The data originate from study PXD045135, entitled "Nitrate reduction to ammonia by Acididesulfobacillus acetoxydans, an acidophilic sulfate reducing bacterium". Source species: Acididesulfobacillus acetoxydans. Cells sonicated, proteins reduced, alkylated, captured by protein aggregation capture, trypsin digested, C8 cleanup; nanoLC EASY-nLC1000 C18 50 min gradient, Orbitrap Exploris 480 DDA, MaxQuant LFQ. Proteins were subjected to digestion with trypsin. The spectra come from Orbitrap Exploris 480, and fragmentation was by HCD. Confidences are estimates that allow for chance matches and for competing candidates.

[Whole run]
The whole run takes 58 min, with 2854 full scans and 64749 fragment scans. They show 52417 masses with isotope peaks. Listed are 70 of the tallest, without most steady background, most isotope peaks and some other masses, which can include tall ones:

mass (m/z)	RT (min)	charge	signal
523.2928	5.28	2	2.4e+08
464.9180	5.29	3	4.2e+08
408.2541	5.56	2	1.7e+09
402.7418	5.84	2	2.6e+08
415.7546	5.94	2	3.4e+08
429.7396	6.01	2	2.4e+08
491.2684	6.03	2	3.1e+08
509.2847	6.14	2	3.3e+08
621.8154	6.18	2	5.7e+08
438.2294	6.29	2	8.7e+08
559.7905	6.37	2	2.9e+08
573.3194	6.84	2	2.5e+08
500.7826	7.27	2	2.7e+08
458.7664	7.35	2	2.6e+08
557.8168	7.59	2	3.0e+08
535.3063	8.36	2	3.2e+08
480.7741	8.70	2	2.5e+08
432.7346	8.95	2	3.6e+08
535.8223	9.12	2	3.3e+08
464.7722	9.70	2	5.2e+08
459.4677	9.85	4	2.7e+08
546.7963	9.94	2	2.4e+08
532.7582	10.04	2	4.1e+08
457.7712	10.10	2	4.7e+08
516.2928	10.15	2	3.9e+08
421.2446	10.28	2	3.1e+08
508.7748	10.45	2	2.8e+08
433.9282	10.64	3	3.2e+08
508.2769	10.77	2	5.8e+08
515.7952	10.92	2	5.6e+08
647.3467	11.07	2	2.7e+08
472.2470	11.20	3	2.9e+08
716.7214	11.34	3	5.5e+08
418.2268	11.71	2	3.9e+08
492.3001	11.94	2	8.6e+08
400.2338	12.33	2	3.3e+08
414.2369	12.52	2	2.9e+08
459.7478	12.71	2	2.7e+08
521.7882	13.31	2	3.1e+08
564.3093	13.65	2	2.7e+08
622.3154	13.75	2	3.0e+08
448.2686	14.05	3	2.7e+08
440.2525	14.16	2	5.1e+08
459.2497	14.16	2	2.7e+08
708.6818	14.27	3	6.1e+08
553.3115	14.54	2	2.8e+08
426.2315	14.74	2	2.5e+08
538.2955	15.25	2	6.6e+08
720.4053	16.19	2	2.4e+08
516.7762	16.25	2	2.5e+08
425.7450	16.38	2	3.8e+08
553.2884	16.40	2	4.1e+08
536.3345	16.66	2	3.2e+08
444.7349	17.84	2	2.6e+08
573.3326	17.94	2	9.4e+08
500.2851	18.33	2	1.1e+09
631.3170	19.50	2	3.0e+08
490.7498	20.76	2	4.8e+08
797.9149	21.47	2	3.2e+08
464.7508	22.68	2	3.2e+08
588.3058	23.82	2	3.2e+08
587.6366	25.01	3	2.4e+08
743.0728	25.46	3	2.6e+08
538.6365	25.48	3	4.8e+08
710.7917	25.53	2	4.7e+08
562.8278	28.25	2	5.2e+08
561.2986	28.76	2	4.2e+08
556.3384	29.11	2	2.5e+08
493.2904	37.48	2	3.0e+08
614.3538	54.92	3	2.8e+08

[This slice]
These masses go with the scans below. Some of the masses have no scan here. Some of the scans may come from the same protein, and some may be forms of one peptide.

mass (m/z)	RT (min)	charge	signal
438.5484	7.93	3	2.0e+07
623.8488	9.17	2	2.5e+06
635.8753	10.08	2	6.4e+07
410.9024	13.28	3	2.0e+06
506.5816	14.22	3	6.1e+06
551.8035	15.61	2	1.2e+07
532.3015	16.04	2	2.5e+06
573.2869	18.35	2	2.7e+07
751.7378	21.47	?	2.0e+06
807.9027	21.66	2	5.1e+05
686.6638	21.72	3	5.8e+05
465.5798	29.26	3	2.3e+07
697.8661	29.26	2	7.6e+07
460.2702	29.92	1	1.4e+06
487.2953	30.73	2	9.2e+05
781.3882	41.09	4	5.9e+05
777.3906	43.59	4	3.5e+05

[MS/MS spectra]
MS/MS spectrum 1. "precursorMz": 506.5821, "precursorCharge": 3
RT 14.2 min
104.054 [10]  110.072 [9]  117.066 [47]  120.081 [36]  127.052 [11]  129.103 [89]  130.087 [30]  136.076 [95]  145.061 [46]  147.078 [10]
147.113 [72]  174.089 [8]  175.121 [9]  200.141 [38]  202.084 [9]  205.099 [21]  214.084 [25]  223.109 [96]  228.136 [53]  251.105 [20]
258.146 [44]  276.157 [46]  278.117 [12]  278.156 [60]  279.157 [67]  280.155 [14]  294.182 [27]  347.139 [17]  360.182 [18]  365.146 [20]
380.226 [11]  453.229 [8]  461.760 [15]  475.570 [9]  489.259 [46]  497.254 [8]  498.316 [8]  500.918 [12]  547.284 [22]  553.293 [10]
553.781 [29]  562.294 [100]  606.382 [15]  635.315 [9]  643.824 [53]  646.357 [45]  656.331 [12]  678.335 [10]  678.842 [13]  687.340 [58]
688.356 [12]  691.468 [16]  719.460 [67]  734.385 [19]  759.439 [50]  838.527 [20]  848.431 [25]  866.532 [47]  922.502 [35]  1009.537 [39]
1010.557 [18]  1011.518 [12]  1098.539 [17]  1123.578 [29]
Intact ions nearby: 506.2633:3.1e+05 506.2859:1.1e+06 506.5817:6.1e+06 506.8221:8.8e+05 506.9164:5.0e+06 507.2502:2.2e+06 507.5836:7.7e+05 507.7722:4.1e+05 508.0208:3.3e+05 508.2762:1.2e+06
Rank 1: GSSYNSYLVRDEK (99%)
Source protein: Anaerobic nitric oxide reductase flavorubredoxin (DEACI_1566, A0A8S0WYQ5)
Peak labels: 562.294 = y9++, 223.109 = int(SY-CO), 136.076 = Y immonium, 129.103 = y1-H2O, 147.113 = y1, 687.340 = y11++, 643.824 = y10++, 759.439 = y6, 117.066 = a2, 145.061 = b2, 276.157 = y2, 646.357 = y5, 258.146 = y2-H2O, 1009.537 = y8, 922.502 = y7, 130.087 = y1-NH3, 553.781 = y9-NH3++, 1123.578 = y9, 214.084 = b3-H2O, 547.284 = y4, 365.146 = int(SYN), 251.105 = int(SY), 347.139 = int(SYN-H2O), 461.760 = y7++, 678.842 = y11-H2O++ 13C, 278.117 = int(YN), 380.226 = y6++, 127.052 = b2-H2O, 553.293 = y9-H2O++, 678.335 = y11-H2O++, 202.084 = int(NS), 635.315 = y10-NH3++, 174.089 = int(NS-CO)

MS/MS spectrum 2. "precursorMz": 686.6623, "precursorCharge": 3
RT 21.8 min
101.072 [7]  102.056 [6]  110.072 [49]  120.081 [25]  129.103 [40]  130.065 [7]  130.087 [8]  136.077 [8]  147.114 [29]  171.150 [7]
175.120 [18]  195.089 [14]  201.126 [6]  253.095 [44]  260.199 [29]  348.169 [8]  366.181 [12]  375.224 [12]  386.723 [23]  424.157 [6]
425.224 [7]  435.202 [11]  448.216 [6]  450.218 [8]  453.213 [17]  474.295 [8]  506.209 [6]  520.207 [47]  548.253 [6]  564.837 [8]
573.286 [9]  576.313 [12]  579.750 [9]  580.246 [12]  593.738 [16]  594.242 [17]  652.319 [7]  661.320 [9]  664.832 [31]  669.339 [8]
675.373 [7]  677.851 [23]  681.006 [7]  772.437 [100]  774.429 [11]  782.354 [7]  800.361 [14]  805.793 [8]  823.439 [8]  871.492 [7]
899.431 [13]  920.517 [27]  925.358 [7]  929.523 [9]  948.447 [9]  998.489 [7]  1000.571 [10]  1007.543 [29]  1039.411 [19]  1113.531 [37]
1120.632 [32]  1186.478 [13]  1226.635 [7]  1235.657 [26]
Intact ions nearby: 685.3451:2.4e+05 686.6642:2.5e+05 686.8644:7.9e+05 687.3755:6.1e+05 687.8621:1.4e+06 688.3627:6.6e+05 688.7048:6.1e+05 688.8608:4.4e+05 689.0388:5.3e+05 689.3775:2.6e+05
Rank 1: GHYHEDWNFVPVKTGDR with an M+1 precursor (99%)
Source protein: Anaerobic nitric oxide reductase flavorubredoxin (DEACI_1566, A0A8S0WYQ5)
Peak labels: 772.437 = y7, 110.072 = H immonium, 520.207 = b8++, 120.081 = F immonium, 386.723 = y7++, 1039.411 = b8, 175.120 = y1, 594.242 = b9++ 13C, 593.738 = b9++, 195.089 = b2, 1186.478 = b9, 576.313 = y5, 1000.571 = y9-H2O, 136.077 = Y immonium, 871.492 = y8, 925.358 = b7, 675.373 = y6, 448.216 = y4, 102.056 = E immonium

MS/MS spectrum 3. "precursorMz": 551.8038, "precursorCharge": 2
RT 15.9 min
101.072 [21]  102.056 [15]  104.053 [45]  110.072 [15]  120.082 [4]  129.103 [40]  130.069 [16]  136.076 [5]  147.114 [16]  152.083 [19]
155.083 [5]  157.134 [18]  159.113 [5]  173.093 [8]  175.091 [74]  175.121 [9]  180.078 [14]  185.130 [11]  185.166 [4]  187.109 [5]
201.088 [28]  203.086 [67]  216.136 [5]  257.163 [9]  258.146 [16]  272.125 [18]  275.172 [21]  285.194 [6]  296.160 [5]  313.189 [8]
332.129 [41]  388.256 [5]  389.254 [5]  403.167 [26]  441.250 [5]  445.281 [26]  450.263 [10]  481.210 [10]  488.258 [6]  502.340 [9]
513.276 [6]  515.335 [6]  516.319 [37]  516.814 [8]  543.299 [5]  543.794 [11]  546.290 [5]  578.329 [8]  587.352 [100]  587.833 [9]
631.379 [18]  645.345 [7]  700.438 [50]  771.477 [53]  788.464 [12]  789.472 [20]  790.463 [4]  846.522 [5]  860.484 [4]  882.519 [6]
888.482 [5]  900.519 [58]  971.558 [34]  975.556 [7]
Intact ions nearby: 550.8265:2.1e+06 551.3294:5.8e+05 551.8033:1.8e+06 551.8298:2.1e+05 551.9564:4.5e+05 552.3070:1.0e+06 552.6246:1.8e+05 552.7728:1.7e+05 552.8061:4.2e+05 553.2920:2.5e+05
Rank 1: MAEAIAAGIQK (99%)
Source protein: Anaerobic nitric oxide reductase flavorubredoxin (DEACI_1566, A0A8S0WYQ5)
Peak labels: 587.352 = y6, 175.091 = a2, 203.086 = b2, 900.519 = y9, 771.477 = y8, 700.438 = y7, 104.053 = M immonium, 332.129 = b3, 129.103 = y1-H2O, 516.319 = y5, 971.558 = y10, 201.088 = int(AE), 403.167 = b4, 445.281 = y4, 101.072 = Q immonium, 275.172 = y2, 157.134 = int(AI-CO), 272.125 = int(AEA), 147.114 = y1, 258.146 = y2-NH3, 102.056 = E immonium, 185.130 = int(AI), 257.163 = y2-H2O, 173.093 = int(AE-CO), 313.189 = int(IAAG), 388.256 = y3

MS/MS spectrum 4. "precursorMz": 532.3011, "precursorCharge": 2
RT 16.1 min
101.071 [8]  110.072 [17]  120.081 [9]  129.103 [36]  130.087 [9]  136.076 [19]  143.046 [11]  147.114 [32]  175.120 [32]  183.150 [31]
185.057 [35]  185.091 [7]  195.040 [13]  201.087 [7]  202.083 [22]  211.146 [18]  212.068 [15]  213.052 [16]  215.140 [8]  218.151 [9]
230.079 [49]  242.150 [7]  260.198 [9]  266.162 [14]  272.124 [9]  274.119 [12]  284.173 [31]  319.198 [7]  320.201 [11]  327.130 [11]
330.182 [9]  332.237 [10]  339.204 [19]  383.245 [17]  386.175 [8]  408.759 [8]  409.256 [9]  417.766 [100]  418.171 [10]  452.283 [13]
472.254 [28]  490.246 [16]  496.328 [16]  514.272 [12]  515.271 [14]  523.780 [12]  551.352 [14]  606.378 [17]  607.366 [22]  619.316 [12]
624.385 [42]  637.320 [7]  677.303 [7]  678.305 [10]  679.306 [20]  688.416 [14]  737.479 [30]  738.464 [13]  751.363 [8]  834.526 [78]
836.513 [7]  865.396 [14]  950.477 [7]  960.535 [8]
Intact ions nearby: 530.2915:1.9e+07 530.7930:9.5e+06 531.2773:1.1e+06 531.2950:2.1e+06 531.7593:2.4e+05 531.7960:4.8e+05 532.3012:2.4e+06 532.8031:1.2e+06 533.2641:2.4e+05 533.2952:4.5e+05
Rank 1: DNPLQIVHK (99%)
Source protein: Anaerobic nitric oxide reductase flavorubredoxin (DEACI_1566, A0A8S0WYQ5)
Peak labels: 417.766 = y7++, 834.526 = y7, 230.079 = b2, 624.385 = y5, 129.103 = y1-H2O, 147.114 = y1, 284.173 = y2, 183.150 = int(PL-CO), 737.479 = y6, 607.366 = y5-NH3, 202.083 = a2, 339.204 = int(PLQ), 211.146 = int(PL), 110.072 = H immonium, 383.245 = y3, 496.328 = y4, 213.052 = b2-NH3, 212.068 = b2-H2O, 688.416 = int(PLQIVH), 266.162 = y2-H2O, 327.130 = b3, 130.087 = y1-NH3, 409.256 = y7-NH3++, 101.071 = Q immonium, 242.150 = int(LQ)

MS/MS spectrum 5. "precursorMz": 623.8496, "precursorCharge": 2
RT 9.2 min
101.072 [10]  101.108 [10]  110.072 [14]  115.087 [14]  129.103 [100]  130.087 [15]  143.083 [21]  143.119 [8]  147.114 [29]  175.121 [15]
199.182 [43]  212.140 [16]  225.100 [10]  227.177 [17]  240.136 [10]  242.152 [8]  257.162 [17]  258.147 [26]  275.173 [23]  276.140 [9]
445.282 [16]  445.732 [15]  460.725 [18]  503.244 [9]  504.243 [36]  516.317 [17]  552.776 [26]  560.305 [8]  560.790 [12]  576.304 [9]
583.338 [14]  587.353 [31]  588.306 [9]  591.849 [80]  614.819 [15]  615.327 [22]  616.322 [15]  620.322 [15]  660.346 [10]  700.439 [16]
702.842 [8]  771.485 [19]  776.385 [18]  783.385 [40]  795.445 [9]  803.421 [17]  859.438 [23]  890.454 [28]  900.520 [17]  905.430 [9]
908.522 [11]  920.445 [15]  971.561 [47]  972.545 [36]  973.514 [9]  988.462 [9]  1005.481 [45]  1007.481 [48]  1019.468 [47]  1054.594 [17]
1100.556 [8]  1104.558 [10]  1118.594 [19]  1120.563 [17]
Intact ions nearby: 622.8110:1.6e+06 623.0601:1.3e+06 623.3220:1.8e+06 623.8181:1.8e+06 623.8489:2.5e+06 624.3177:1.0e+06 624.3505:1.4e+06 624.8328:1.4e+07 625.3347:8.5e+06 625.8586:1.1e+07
Compared with scan 3, this peptide measures about 144.09 Da heavier. Shared peaks include scan 3's y2, y4, y5, y6, y7, y8, y9 and y10.
Rank 1: KM(+15.99)AEAIAAGIQK (99%)
Source protein: Anaerobic nitric oxide reductase flavorubredoxin (DEACI_1566, A0A8S0WYQ5)
Peak labels: 129.103 = y1-H2O, 591.849 = p-CH4SO++, 971.561 = y10, 587.353 = y6, 147.114 = y1, 258.147 = y2-NH3, 275.173 = y2, 859.438 = b9, 771.485 = y8, 1118.594 = y11, 900.520 = y9, 516.317 = y5, 257.162 = y2-H2O, 1054.594 = y11-CH4SO, 212.140 = b2-CH4SO, 445.282 = y4, 700.439 = y7, 130.087 = y1-NH3, 908.522 = b10-CH4SO, 101.072 = Q immonium, 101.108 = a1, 660.346 = b6, 276.140 = b2, 795.445 = b9-CH4SO, 242.152 = int(AGI)
Likely also present: KLSHYNVMTR, charge 2, m/z 624.83; its peaks: 175.121 = y1, 620.322 = y5, 783.385 = y6, 920.445 = y7, 1007.481 = y8, 1120.563 = y9

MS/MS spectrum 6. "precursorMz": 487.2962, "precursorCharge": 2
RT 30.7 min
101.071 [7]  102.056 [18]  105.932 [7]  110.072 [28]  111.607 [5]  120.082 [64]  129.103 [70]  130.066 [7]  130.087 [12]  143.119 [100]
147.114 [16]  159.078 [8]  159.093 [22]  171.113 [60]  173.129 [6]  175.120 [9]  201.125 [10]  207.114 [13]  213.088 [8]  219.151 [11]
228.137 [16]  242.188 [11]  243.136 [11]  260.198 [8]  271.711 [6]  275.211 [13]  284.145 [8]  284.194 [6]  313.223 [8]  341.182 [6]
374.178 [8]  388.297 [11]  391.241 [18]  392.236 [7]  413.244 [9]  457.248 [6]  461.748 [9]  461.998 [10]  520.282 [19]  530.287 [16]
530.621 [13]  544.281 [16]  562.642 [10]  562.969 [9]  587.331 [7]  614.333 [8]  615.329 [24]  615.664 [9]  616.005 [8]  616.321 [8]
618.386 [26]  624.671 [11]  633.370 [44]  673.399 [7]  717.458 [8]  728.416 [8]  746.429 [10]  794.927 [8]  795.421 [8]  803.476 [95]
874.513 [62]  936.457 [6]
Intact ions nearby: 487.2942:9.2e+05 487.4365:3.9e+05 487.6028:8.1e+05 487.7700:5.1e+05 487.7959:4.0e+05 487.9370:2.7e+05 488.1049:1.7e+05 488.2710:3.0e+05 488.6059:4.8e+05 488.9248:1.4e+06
Rank 1: VAGILEMIK (99%)
Source protein: Anaerobic nitric oxide reductase flavorubredoxin (DEACI_1566, A0A8S0WYQ5)
Peak labels: 143.119 = a2, 803.476 = y7, 129.103 = y1-H2O, 874.513 = y8, 171.113 = b2, 633.370 = y5, 520.282 = y4, 391.241 = y3, 102.056 = E immonium, 147.114 = y1, 228.137 = b3, 130.087 = y1-NH3, 243.136 = int(LE), 242.188 = y2-H2O, 413.244 = int(GILE), 260.198 = y2, 374.178 = int(LEM)

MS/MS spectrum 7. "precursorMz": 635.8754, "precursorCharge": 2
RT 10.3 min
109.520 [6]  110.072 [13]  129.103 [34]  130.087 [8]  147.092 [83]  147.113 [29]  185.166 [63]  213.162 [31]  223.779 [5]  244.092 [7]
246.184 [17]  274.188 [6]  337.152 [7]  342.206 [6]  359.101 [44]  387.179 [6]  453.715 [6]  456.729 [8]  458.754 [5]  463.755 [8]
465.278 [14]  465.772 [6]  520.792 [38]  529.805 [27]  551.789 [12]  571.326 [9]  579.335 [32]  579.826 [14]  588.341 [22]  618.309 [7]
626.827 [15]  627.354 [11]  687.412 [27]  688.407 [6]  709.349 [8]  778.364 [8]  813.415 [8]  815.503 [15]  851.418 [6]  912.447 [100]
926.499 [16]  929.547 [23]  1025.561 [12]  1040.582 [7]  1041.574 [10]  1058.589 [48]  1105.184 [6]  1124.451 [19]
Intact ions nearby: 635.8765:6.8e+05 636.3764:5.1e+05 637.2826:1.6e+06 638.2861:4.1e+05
Rank 1: LVENKVNEVVK (99%)
Source protein: Anaerobic nitric oxide reductase flavorubredoxin (DEACI_1566, A0A8S0WYQ5)
Peak labels: 185.166 = a2, 1058.589 = y9, 520.792 = y9-H2O++, 129.103 = y1-H2O, 579.335 = y10++, 213.162 = b2, 147.113 = y1, 529.805 = y9++, 687.412 = y6, 929.547 = y8, 588.341 = y5, 246.184 = y2, 926.499 = b8, 815.503 = y7, 465.278 = y8++, 1025.561 = b9, 627.354 = p-NH3++, 1041.574 = y9-NH3, 130.087 = y1-NH3, 463.755 = b8++, 1040.582 = y9-H2O, 342.206 = b3

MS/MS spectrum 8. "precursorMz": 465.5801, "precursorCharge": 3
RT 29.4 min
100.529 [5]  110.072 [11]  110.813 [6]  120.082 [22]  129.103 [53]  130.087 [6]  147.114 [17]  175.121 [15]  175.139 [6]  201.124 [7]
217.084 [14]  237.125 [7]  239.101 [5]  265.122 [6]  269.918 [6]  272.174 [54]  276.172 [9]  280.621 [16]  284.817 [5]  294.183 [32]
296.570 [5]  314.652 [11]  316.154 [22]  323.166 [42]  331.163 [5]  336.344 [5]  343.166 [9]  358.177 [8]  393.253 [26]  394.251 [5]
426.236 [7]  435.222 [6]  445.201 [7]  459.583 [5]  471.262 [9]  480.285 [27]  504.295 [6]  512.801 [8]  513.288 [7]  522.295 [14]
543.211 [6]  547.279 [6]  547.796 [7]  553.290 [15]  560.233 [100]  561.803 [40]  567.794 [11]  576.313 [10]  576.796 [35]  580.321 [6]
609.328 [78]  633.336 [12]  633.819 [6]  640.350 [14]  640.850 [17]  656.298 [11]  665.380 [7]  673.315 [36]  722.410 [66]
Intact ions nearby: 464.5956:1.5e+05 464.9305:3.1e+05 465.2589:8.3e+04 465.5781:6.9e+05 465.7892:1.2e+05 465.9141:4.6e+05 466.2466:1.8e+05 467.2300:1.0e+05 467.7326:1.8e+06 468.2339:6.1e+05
Rank 1: SDKNDILSEVFK (99%)
Source protein: Anaerobic nitric oxide reductase flavorubredoxin (DEACI_1566, A0A8S0WYQ5)
Peak labels: 560.233 = b5, 609.328 = y5, 722.410 = y6, 129.103 = y1-H2O, 673.315 = b6, 294.183 = y2, 393.253 = y3, 120.082 = F immonium, 316.154 = int(SEV), 147.114 = y1, 280.621 = b5++, 217.084 = int(SE), 522.295 = y4, 656.298 = b6-NH3, 471.262 = int(KNDI), 276.172 = y2-H2O, 358.177 = int(DKN), 201.124 = int(LS), 130.087 = y1-NH3, 543.211 = b5-NH3, 331.163 = b3

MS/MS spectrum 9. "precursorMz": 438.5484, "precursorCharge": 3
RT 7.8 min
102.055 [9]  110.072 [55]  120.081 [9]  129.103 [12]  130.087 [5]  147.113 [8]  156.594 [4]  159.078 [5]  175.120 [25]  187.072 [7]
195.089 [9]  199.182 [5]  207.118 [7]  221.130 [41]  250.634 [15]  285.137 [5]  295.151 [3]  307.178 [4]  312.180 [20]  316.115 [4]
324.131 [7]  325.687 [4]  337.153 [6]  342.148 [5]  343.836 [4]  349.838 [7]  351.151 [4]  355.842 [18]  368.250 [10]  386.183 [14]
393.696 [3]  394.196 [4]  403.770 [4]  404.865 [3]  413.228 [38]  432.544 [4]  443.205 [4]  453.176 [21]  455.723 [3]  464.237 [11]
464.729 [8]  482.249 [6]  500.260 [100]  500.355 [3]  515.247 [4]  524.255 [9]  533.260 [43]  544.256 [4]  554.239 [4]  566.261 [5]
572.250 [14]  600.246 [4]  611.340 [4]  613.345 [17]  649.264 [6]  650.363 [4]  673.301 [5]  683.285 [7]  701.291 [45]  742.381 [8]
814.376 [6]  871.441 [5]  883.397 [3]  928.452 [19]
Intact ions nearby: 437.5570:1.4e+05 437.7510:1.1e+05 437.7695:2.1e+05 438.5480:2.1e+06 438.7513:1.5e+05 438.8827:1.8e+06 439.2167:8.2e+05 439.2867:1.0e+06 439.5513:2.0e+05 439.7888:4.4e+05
Rank 1: TFHGEELSTHR (99%)
Source protein: Anaerobic nitric oxide reductase flavorubredoxin (DEACI_1566, A0A8S0WYQ5)
Peak labels: 500.260 = y4, 110.072 = H immonium, 701.291 = b6, 533.260 = y9++, 221.130 = a2, 413.228 = y3, 175.120 = y1, 453.176 = int(HGEE), 312.180 = y2, 928.452 = y8, 355.842 = y9+++, 613.345 = y5, 250.634 = y4++, 572.250 = b5, 386.183 = b3, 195.089 = int(HG), 120.081 = F immonium, 524.255 = y9-H2O++, 102.055 = E immonium, 464.729 = y8++, 742.381 = y6, 324.131 = int(HGE), 187.072 = int(GE), 683.285 = b6-H2O, 207.118 = y3++, 814.376 = b7, 482.249 = y4-H2O, 673.301 = a6, 285.137 = int(FH), 871.441 = y7, 342.148 = b6-H2O++, 159.078 = int(GE-CO), 156.594 = y2++, 351.151 = b6++, 443.205 = b4, 432.544 = p-H2O+++, 316.115 = int(GEE), 554.239 = b5-H2O, 307.178 = y5++, 544.256 = a5, 883.397 = b8-H2O, 295.151 = y2-NH3, 455.723 = y8-H2O++, 404.865 = y10+++

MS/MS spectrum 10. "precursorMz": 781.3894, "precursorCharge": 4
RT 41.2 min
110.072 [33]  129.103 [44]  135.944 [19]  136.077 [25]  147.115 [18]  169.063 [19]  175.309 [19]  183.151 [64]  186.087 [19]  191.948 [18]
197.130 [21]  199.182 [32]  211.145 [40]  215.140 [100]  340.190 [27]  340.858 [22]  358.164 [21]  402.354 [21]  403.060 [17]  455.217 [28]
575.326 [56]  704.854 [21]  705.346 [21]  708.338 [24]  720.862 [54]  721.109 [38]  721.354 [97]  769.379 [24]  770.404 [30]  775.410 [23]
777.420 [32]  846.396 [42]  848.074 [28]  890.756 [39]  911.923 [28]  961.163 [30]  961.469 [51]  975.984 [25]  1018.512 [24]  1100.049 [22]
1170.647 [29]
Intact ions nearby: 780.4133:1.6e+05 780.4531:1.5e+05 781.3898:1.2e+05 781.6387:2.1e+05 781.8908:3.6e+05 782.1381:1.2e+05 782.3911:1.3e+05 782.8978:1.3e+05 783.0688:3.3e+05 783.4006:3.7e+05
Rank 1: EIPLEDIDYIVMNHVEGDHSGALPALM(+15.99)K (90%)
Source protein: Anaerobic nitric oxide reductase flavorubredoxin (DEACI_1566, A0A8S0WYQ5)
Peak labels: 215.140 = a2, 575.326 = y5, 720.862 = y14++, 961.469 = y18++, 129.103 = y1-H2O, 846.396 = y16++, 890.756 = y24+++, 110.072 = H immonium, 455.217 = int(PLED), 911.923 = y17++, 340.190 = b3, 136.077 = Y immonium, 358.164 = int(LED), 147.115 = y1

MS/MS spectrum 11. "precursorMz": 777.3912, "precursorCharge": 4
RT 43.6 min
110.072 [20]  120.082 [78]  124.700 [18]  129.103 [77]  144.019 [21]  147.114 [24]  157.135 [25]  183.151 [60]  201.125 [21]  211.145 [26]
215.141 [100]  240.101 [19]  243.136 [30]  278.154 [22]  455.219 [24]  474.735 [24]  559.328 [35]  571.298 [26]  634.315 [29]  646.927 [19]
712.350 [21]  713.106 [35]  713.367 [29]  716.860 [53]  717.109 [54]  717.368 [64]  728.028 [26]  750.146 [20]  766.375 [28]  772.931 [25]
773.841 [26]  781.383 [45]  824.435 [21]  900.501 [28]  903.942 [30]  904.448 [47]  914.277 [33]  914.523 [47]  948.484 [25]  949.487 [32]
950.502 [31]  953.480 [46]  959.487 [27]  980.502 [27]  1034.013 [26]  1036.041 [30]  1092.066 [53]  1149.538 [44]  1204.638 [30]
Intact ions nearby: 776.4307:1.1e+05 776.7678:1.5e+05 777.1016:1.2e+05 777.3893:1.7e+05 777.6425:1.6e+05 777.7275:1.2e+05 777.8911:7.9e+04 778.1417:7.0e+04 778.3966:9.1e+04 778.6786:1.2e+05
Against scan 10, this peptide measures about 15.99 Da lighter. Shared peaks include scan 10's y1. Moved by the same mass, divided by the ion's charge: scan 10's y5 to 559.328, y17++ to 903.942, y18++ to 953.480.
Rank 1: EIPLEDIDYIVMNHVEGDHSGALPALMK (90%)
Source protein: Anaerobic nitric oxide reductase flavorubredoxin (DEACI_1566, A0A8S0WYQ5)
Peak labels: 215.141 = a2, 129.103 = y1-H2O, 717.109 = y26++++ 13C, 716.860 = y26++++, 904.448 = y17++ 13C, 953.480 = y18++, 781.383 = y15++, 559.328 = y5, 903.942 = y17++, 243.136 = b2, 766.375 = y21+++, 728.028 = y20+++, 147.114 = y1, 278.154 = y2, 110.072 = H immonium

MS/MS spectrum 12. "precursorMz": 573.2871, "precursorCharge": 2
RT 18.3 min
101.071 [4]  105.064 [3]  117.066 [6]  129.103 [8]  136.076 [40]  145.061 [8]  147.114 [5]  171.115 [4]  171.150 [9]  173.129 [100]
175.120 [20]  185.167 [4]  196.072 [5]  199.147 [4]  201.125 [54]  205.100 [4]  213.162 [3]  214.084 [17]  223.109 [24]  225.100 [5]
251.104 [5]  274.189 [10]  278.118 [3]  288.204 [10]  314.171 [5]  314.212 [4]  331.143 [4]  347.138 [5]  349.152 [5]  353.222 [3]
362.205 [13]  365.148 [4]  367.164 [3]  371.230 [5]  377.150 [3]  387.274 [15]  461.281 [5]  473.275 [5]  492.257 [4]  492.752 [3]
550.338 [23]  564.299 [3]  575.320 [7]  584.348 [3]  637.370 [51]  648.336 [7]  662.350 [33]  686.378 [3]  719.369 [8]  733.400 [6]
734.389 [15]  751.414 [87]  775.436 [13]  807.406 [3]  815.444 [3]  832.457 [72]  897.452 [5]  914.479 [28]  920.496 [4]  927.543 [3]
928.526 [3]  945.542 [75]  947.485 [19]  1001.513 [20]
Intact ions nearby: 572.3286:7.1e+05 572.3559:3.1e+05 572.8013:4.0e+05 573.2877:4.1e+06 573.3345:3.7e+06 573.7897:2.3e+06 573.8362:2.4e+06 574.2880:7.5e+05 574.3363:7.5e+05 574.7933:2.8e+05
Compared with scan 1, the neutral mass is about 372.16 Da lighter. The peaks in common include that scan's b2. Shifted by that mass: that scan's y4 to 175.120 (y1 here), y5 to 274.189 (y2 here), y6 to 387.274 (y3 here), y7 to 550.338 (y4 here), y8 to 637.370 (y5 here).
Rank 1: GSSYNSYLVR (99%)
Source protein: Anaerobic nitric oxide reductase flavorubredoxin (DEACI_1566, A0A8S0WYQ5)
Peak labels: 751.414 = y6, 637.370 = y5, 136.076 = Y immonium, 914.479 = y7, 550.338 = y4, 1001.513 = y8, 175.120 = y1, 214.084 = b3-H2O, 734.389 = y6-NH3, 387.274 = y3, 274.189 = y2, 145.061 = b2, 117.066 = a2, 733.400 = y6-H2O, 347.138 = int(SYN-H2O), 897.452 = y7-NH3, 492.257 = y8-H2O++, 365.148 = int(SYN), 377.150 = b4-H2O
Likely also present: TVLGLSNVSQK, charge 2, m/z 573.33; its peaks: 147.114 = y1, 201.125 = b2, 314.212 = b3, 362.205 = y3, 371.230 = b4, 575.320 = y5, 662.350 = y6, 775.436 = y7, 832.457 = y8, 945.542 = y9

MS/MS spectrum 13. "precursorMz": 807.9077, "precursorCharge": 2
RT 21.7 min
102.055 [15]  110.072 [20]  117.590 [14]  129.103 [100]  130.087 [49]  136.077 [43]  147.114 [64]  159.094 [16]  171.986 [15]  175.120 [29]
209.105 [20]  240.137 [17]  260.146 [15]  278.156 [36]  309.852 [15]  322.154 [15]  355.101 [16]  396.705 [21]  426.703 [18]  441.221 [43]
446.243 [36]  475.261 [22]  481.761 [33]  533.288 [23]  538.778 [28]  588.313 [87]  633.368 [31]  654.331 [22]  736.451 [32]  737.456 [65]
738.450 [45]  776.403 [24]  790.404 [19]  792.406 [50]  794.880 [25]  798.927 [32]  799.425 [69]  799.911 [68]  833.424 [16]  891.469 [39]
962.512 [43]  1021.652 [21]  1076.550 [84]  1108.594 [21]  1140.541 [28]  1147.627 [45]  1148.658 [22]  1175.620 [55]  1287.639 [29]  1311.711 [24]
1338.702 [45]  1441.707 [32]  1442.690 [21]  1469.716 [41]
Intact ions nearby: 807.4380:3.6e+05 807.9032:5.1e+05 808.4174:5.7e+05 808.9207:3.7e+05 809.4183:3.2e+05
Rank 1: KGAAFGSYGWSGEAVK (90%)
Source protein: Anaerobic nitric oxide reductase flavorubredoxin (DEACI_1566, A0A8S0WYQ5)
Peak labels: 129.103 = y1-H2O, 147.114 = y1, 130.087 = y1-NH3, 136.077 = Y immonium, 1140.541 = y11, 776.403 = y7, 475.261 = b5, 240.137 = b3-NH3, 833.424 = y8, 159.094 = W immonium, 102.055 = E immonium
Likely also present: RGSLSYQVANVYMK, charge 2, m/z 808.42; its peaks: 278.156 = y2, 441.221 = y3, 654.331 = y5, 792.406 = b7, 891.469 = b8, 962.512 = b9, 1076.550 = b10, 1175.620 = b11

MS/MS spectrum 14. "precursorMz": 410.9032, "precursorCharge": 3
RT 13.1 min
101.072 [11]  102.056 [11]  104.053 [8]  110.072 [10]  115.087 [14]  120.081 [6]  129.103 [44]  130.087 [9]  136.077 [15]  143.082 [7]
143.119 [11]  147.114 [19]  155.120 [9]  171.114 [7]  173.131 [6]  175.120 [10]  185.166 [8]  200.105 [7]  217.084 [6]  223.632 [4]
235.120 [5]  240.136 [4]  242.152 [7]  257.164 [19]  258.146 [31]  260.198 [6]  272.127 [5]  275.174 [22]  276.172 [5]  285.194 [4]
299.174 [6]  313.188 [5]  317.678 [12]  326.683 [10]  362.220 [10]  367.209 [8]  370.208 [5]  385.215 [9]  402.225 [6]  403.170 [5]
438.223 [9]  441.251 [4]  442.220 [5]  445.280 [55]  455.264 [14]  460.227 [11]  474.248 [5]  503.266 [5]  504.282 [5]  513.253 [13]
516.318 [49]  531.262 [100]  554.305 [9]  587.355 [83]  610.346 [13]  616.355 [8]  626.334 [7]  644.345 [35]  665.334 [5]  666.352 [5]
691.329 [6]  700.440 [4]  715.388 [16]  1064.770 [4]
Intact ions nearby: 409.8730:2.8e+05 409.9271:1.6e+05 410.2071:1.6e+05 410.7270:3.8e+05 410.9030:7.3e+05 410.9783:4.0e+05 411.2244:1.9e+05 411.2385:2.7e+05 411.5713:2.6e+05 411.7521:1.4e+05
Compared with scan 5, this peptide measures about 16.00 Da lighter. The peaks in common include that scan's y1, y2, y4, y5, y6 and y7. Shifted by that mass: that scan's b6 to 644.345.
Rank 1: KMAEAIAAGIQK (99%)
Source protein: Anaerobic nitric oxide reductase flavorubredoxin (DEACI_1566, A0A8S0WYQ5)
Peak labels: 531.262 = b5, 587.355 = y6, 445.280 = y4, 516.318 = y5, 129.103 = y1-H2O, 644.345 = b6, 258.146 = y2-NH3, 275.174 = y2, 147.114 = y1, 257.164 = y2-H2O, 715.388 = b7, 115.087 = int(AA-CO), 513.253 = b5-H2O, 460.227 = b4, 102.056 = E immonium, 101.072 = Q immonium, 143.119 = int(GI-CO), 130.087 = y1-NH3, 104.053 = M immonium, 616.355 = a6, 143.082 = int(AA), 242.152 = int(IQ), 626.334 = b6-H2O, 171.114 = int(GI), 200.105 = int(AAG), 299.174 = int(GIQ), 503.266 = a5, 272.127 = int(AEA), 370.208 = int(AGIQ), 313.188 = int(IAAG), 442.220 = b4-H2O, 403.170 = int(MAEA), 700.440 = y7

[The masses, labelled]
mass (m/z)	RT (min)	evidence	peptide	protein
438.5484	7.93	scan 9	TFHGEELSTHR	Anaerobic nitric oxide reductase flavorubredoxin (A0A8S0WYQ5)
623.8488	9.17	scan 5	KM(+15.99)AEAIAAGIQK	Anaerobic nitric oxide reductase flavorubredoxin (A0A8S0WYQ5)
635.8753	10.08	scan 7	LVENKVNEVVK	Anaerobic nitric oxide reductase flavorubredoxin (A0A8S0WYQ5)
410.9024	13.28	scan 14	KMAEAIAAGIQK	Anaerobic nitric oxide reductase flavorubredoxin (A0A8S0WYQ5)
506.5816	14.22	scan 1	GSSYNSYLVRDEK	Anaerobic nitric oxide reductase flavorubredoxin (A0A8S0WYQ5)
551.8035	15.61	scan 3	MAEAIAAGIQK	Anaerobic nitric oxide reductase flavorubredoxin (A0A8S0WYQ5)
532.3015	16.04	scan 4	DNPLQIVHK	Anaerobic nitric oxide reductase flavorubredoxin (A0A8S0WYQ5)
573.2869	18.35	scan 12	GSSYNSYLVR	Anaerobic nitric oxide reductase flavorubredoxin (A0A8S0WYQ5)
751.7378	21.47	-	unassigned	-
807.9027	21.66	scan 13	KGAAFGSYGWSGEAVK	Anaerobic nitric oxide reductase flavorubredoxin (A0A8S0WYQ5)
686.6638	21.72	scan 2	GHYHEDWNFVPVKTGDR with an M+1 precursor	Anaerobic nitric oxide reductase flavorubredoxin (A0A8S0WYQ5)
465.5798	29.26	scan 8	SDKNDILSEVFK	Anaerobic nitric oxide reductase flavorubredoxin (A0A8S0WYQ5)
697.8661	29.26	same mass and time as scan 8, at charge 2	SDKNDILSEVFK	Anaerobic nitric oxide reductase flavorubredoxin (A0A8S0WYQ5)
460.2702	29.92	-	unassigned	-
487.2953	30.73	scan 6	VAGILEMIK	Anaerobic nitric oxide reductase flavorubredoxin (A0A8S0WYQ5)
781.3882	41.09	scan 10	EIPLEDIDYIVMNHVEGDHSGALPALM(+15.99)K	Anaerobic nitric oxide reductase flavorubredoxin (A0A8S0WYQ5)
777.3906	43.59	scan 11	EIPLEDIDYIVMNHVEGDHSGALPALMK	Anaerobic nitric oxide reductase flavorubredoxin (A0A8S0WYQ5)

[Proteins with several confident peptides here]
- Scans 1, 2, 3, 4, 5, 6, 7, 8, 9, 10, 11, 12, 13 and 14: 12 peptides of Anaerobic nitric oxide reductase flavorubredoxin (DEACI_1566, A0A8S0WYQ5). These scans cover residues 21-44, 66-93, 112-128, 203-213, 231-239, 265-276, 291-302, 321-329 and 337-352 of its 396 residues.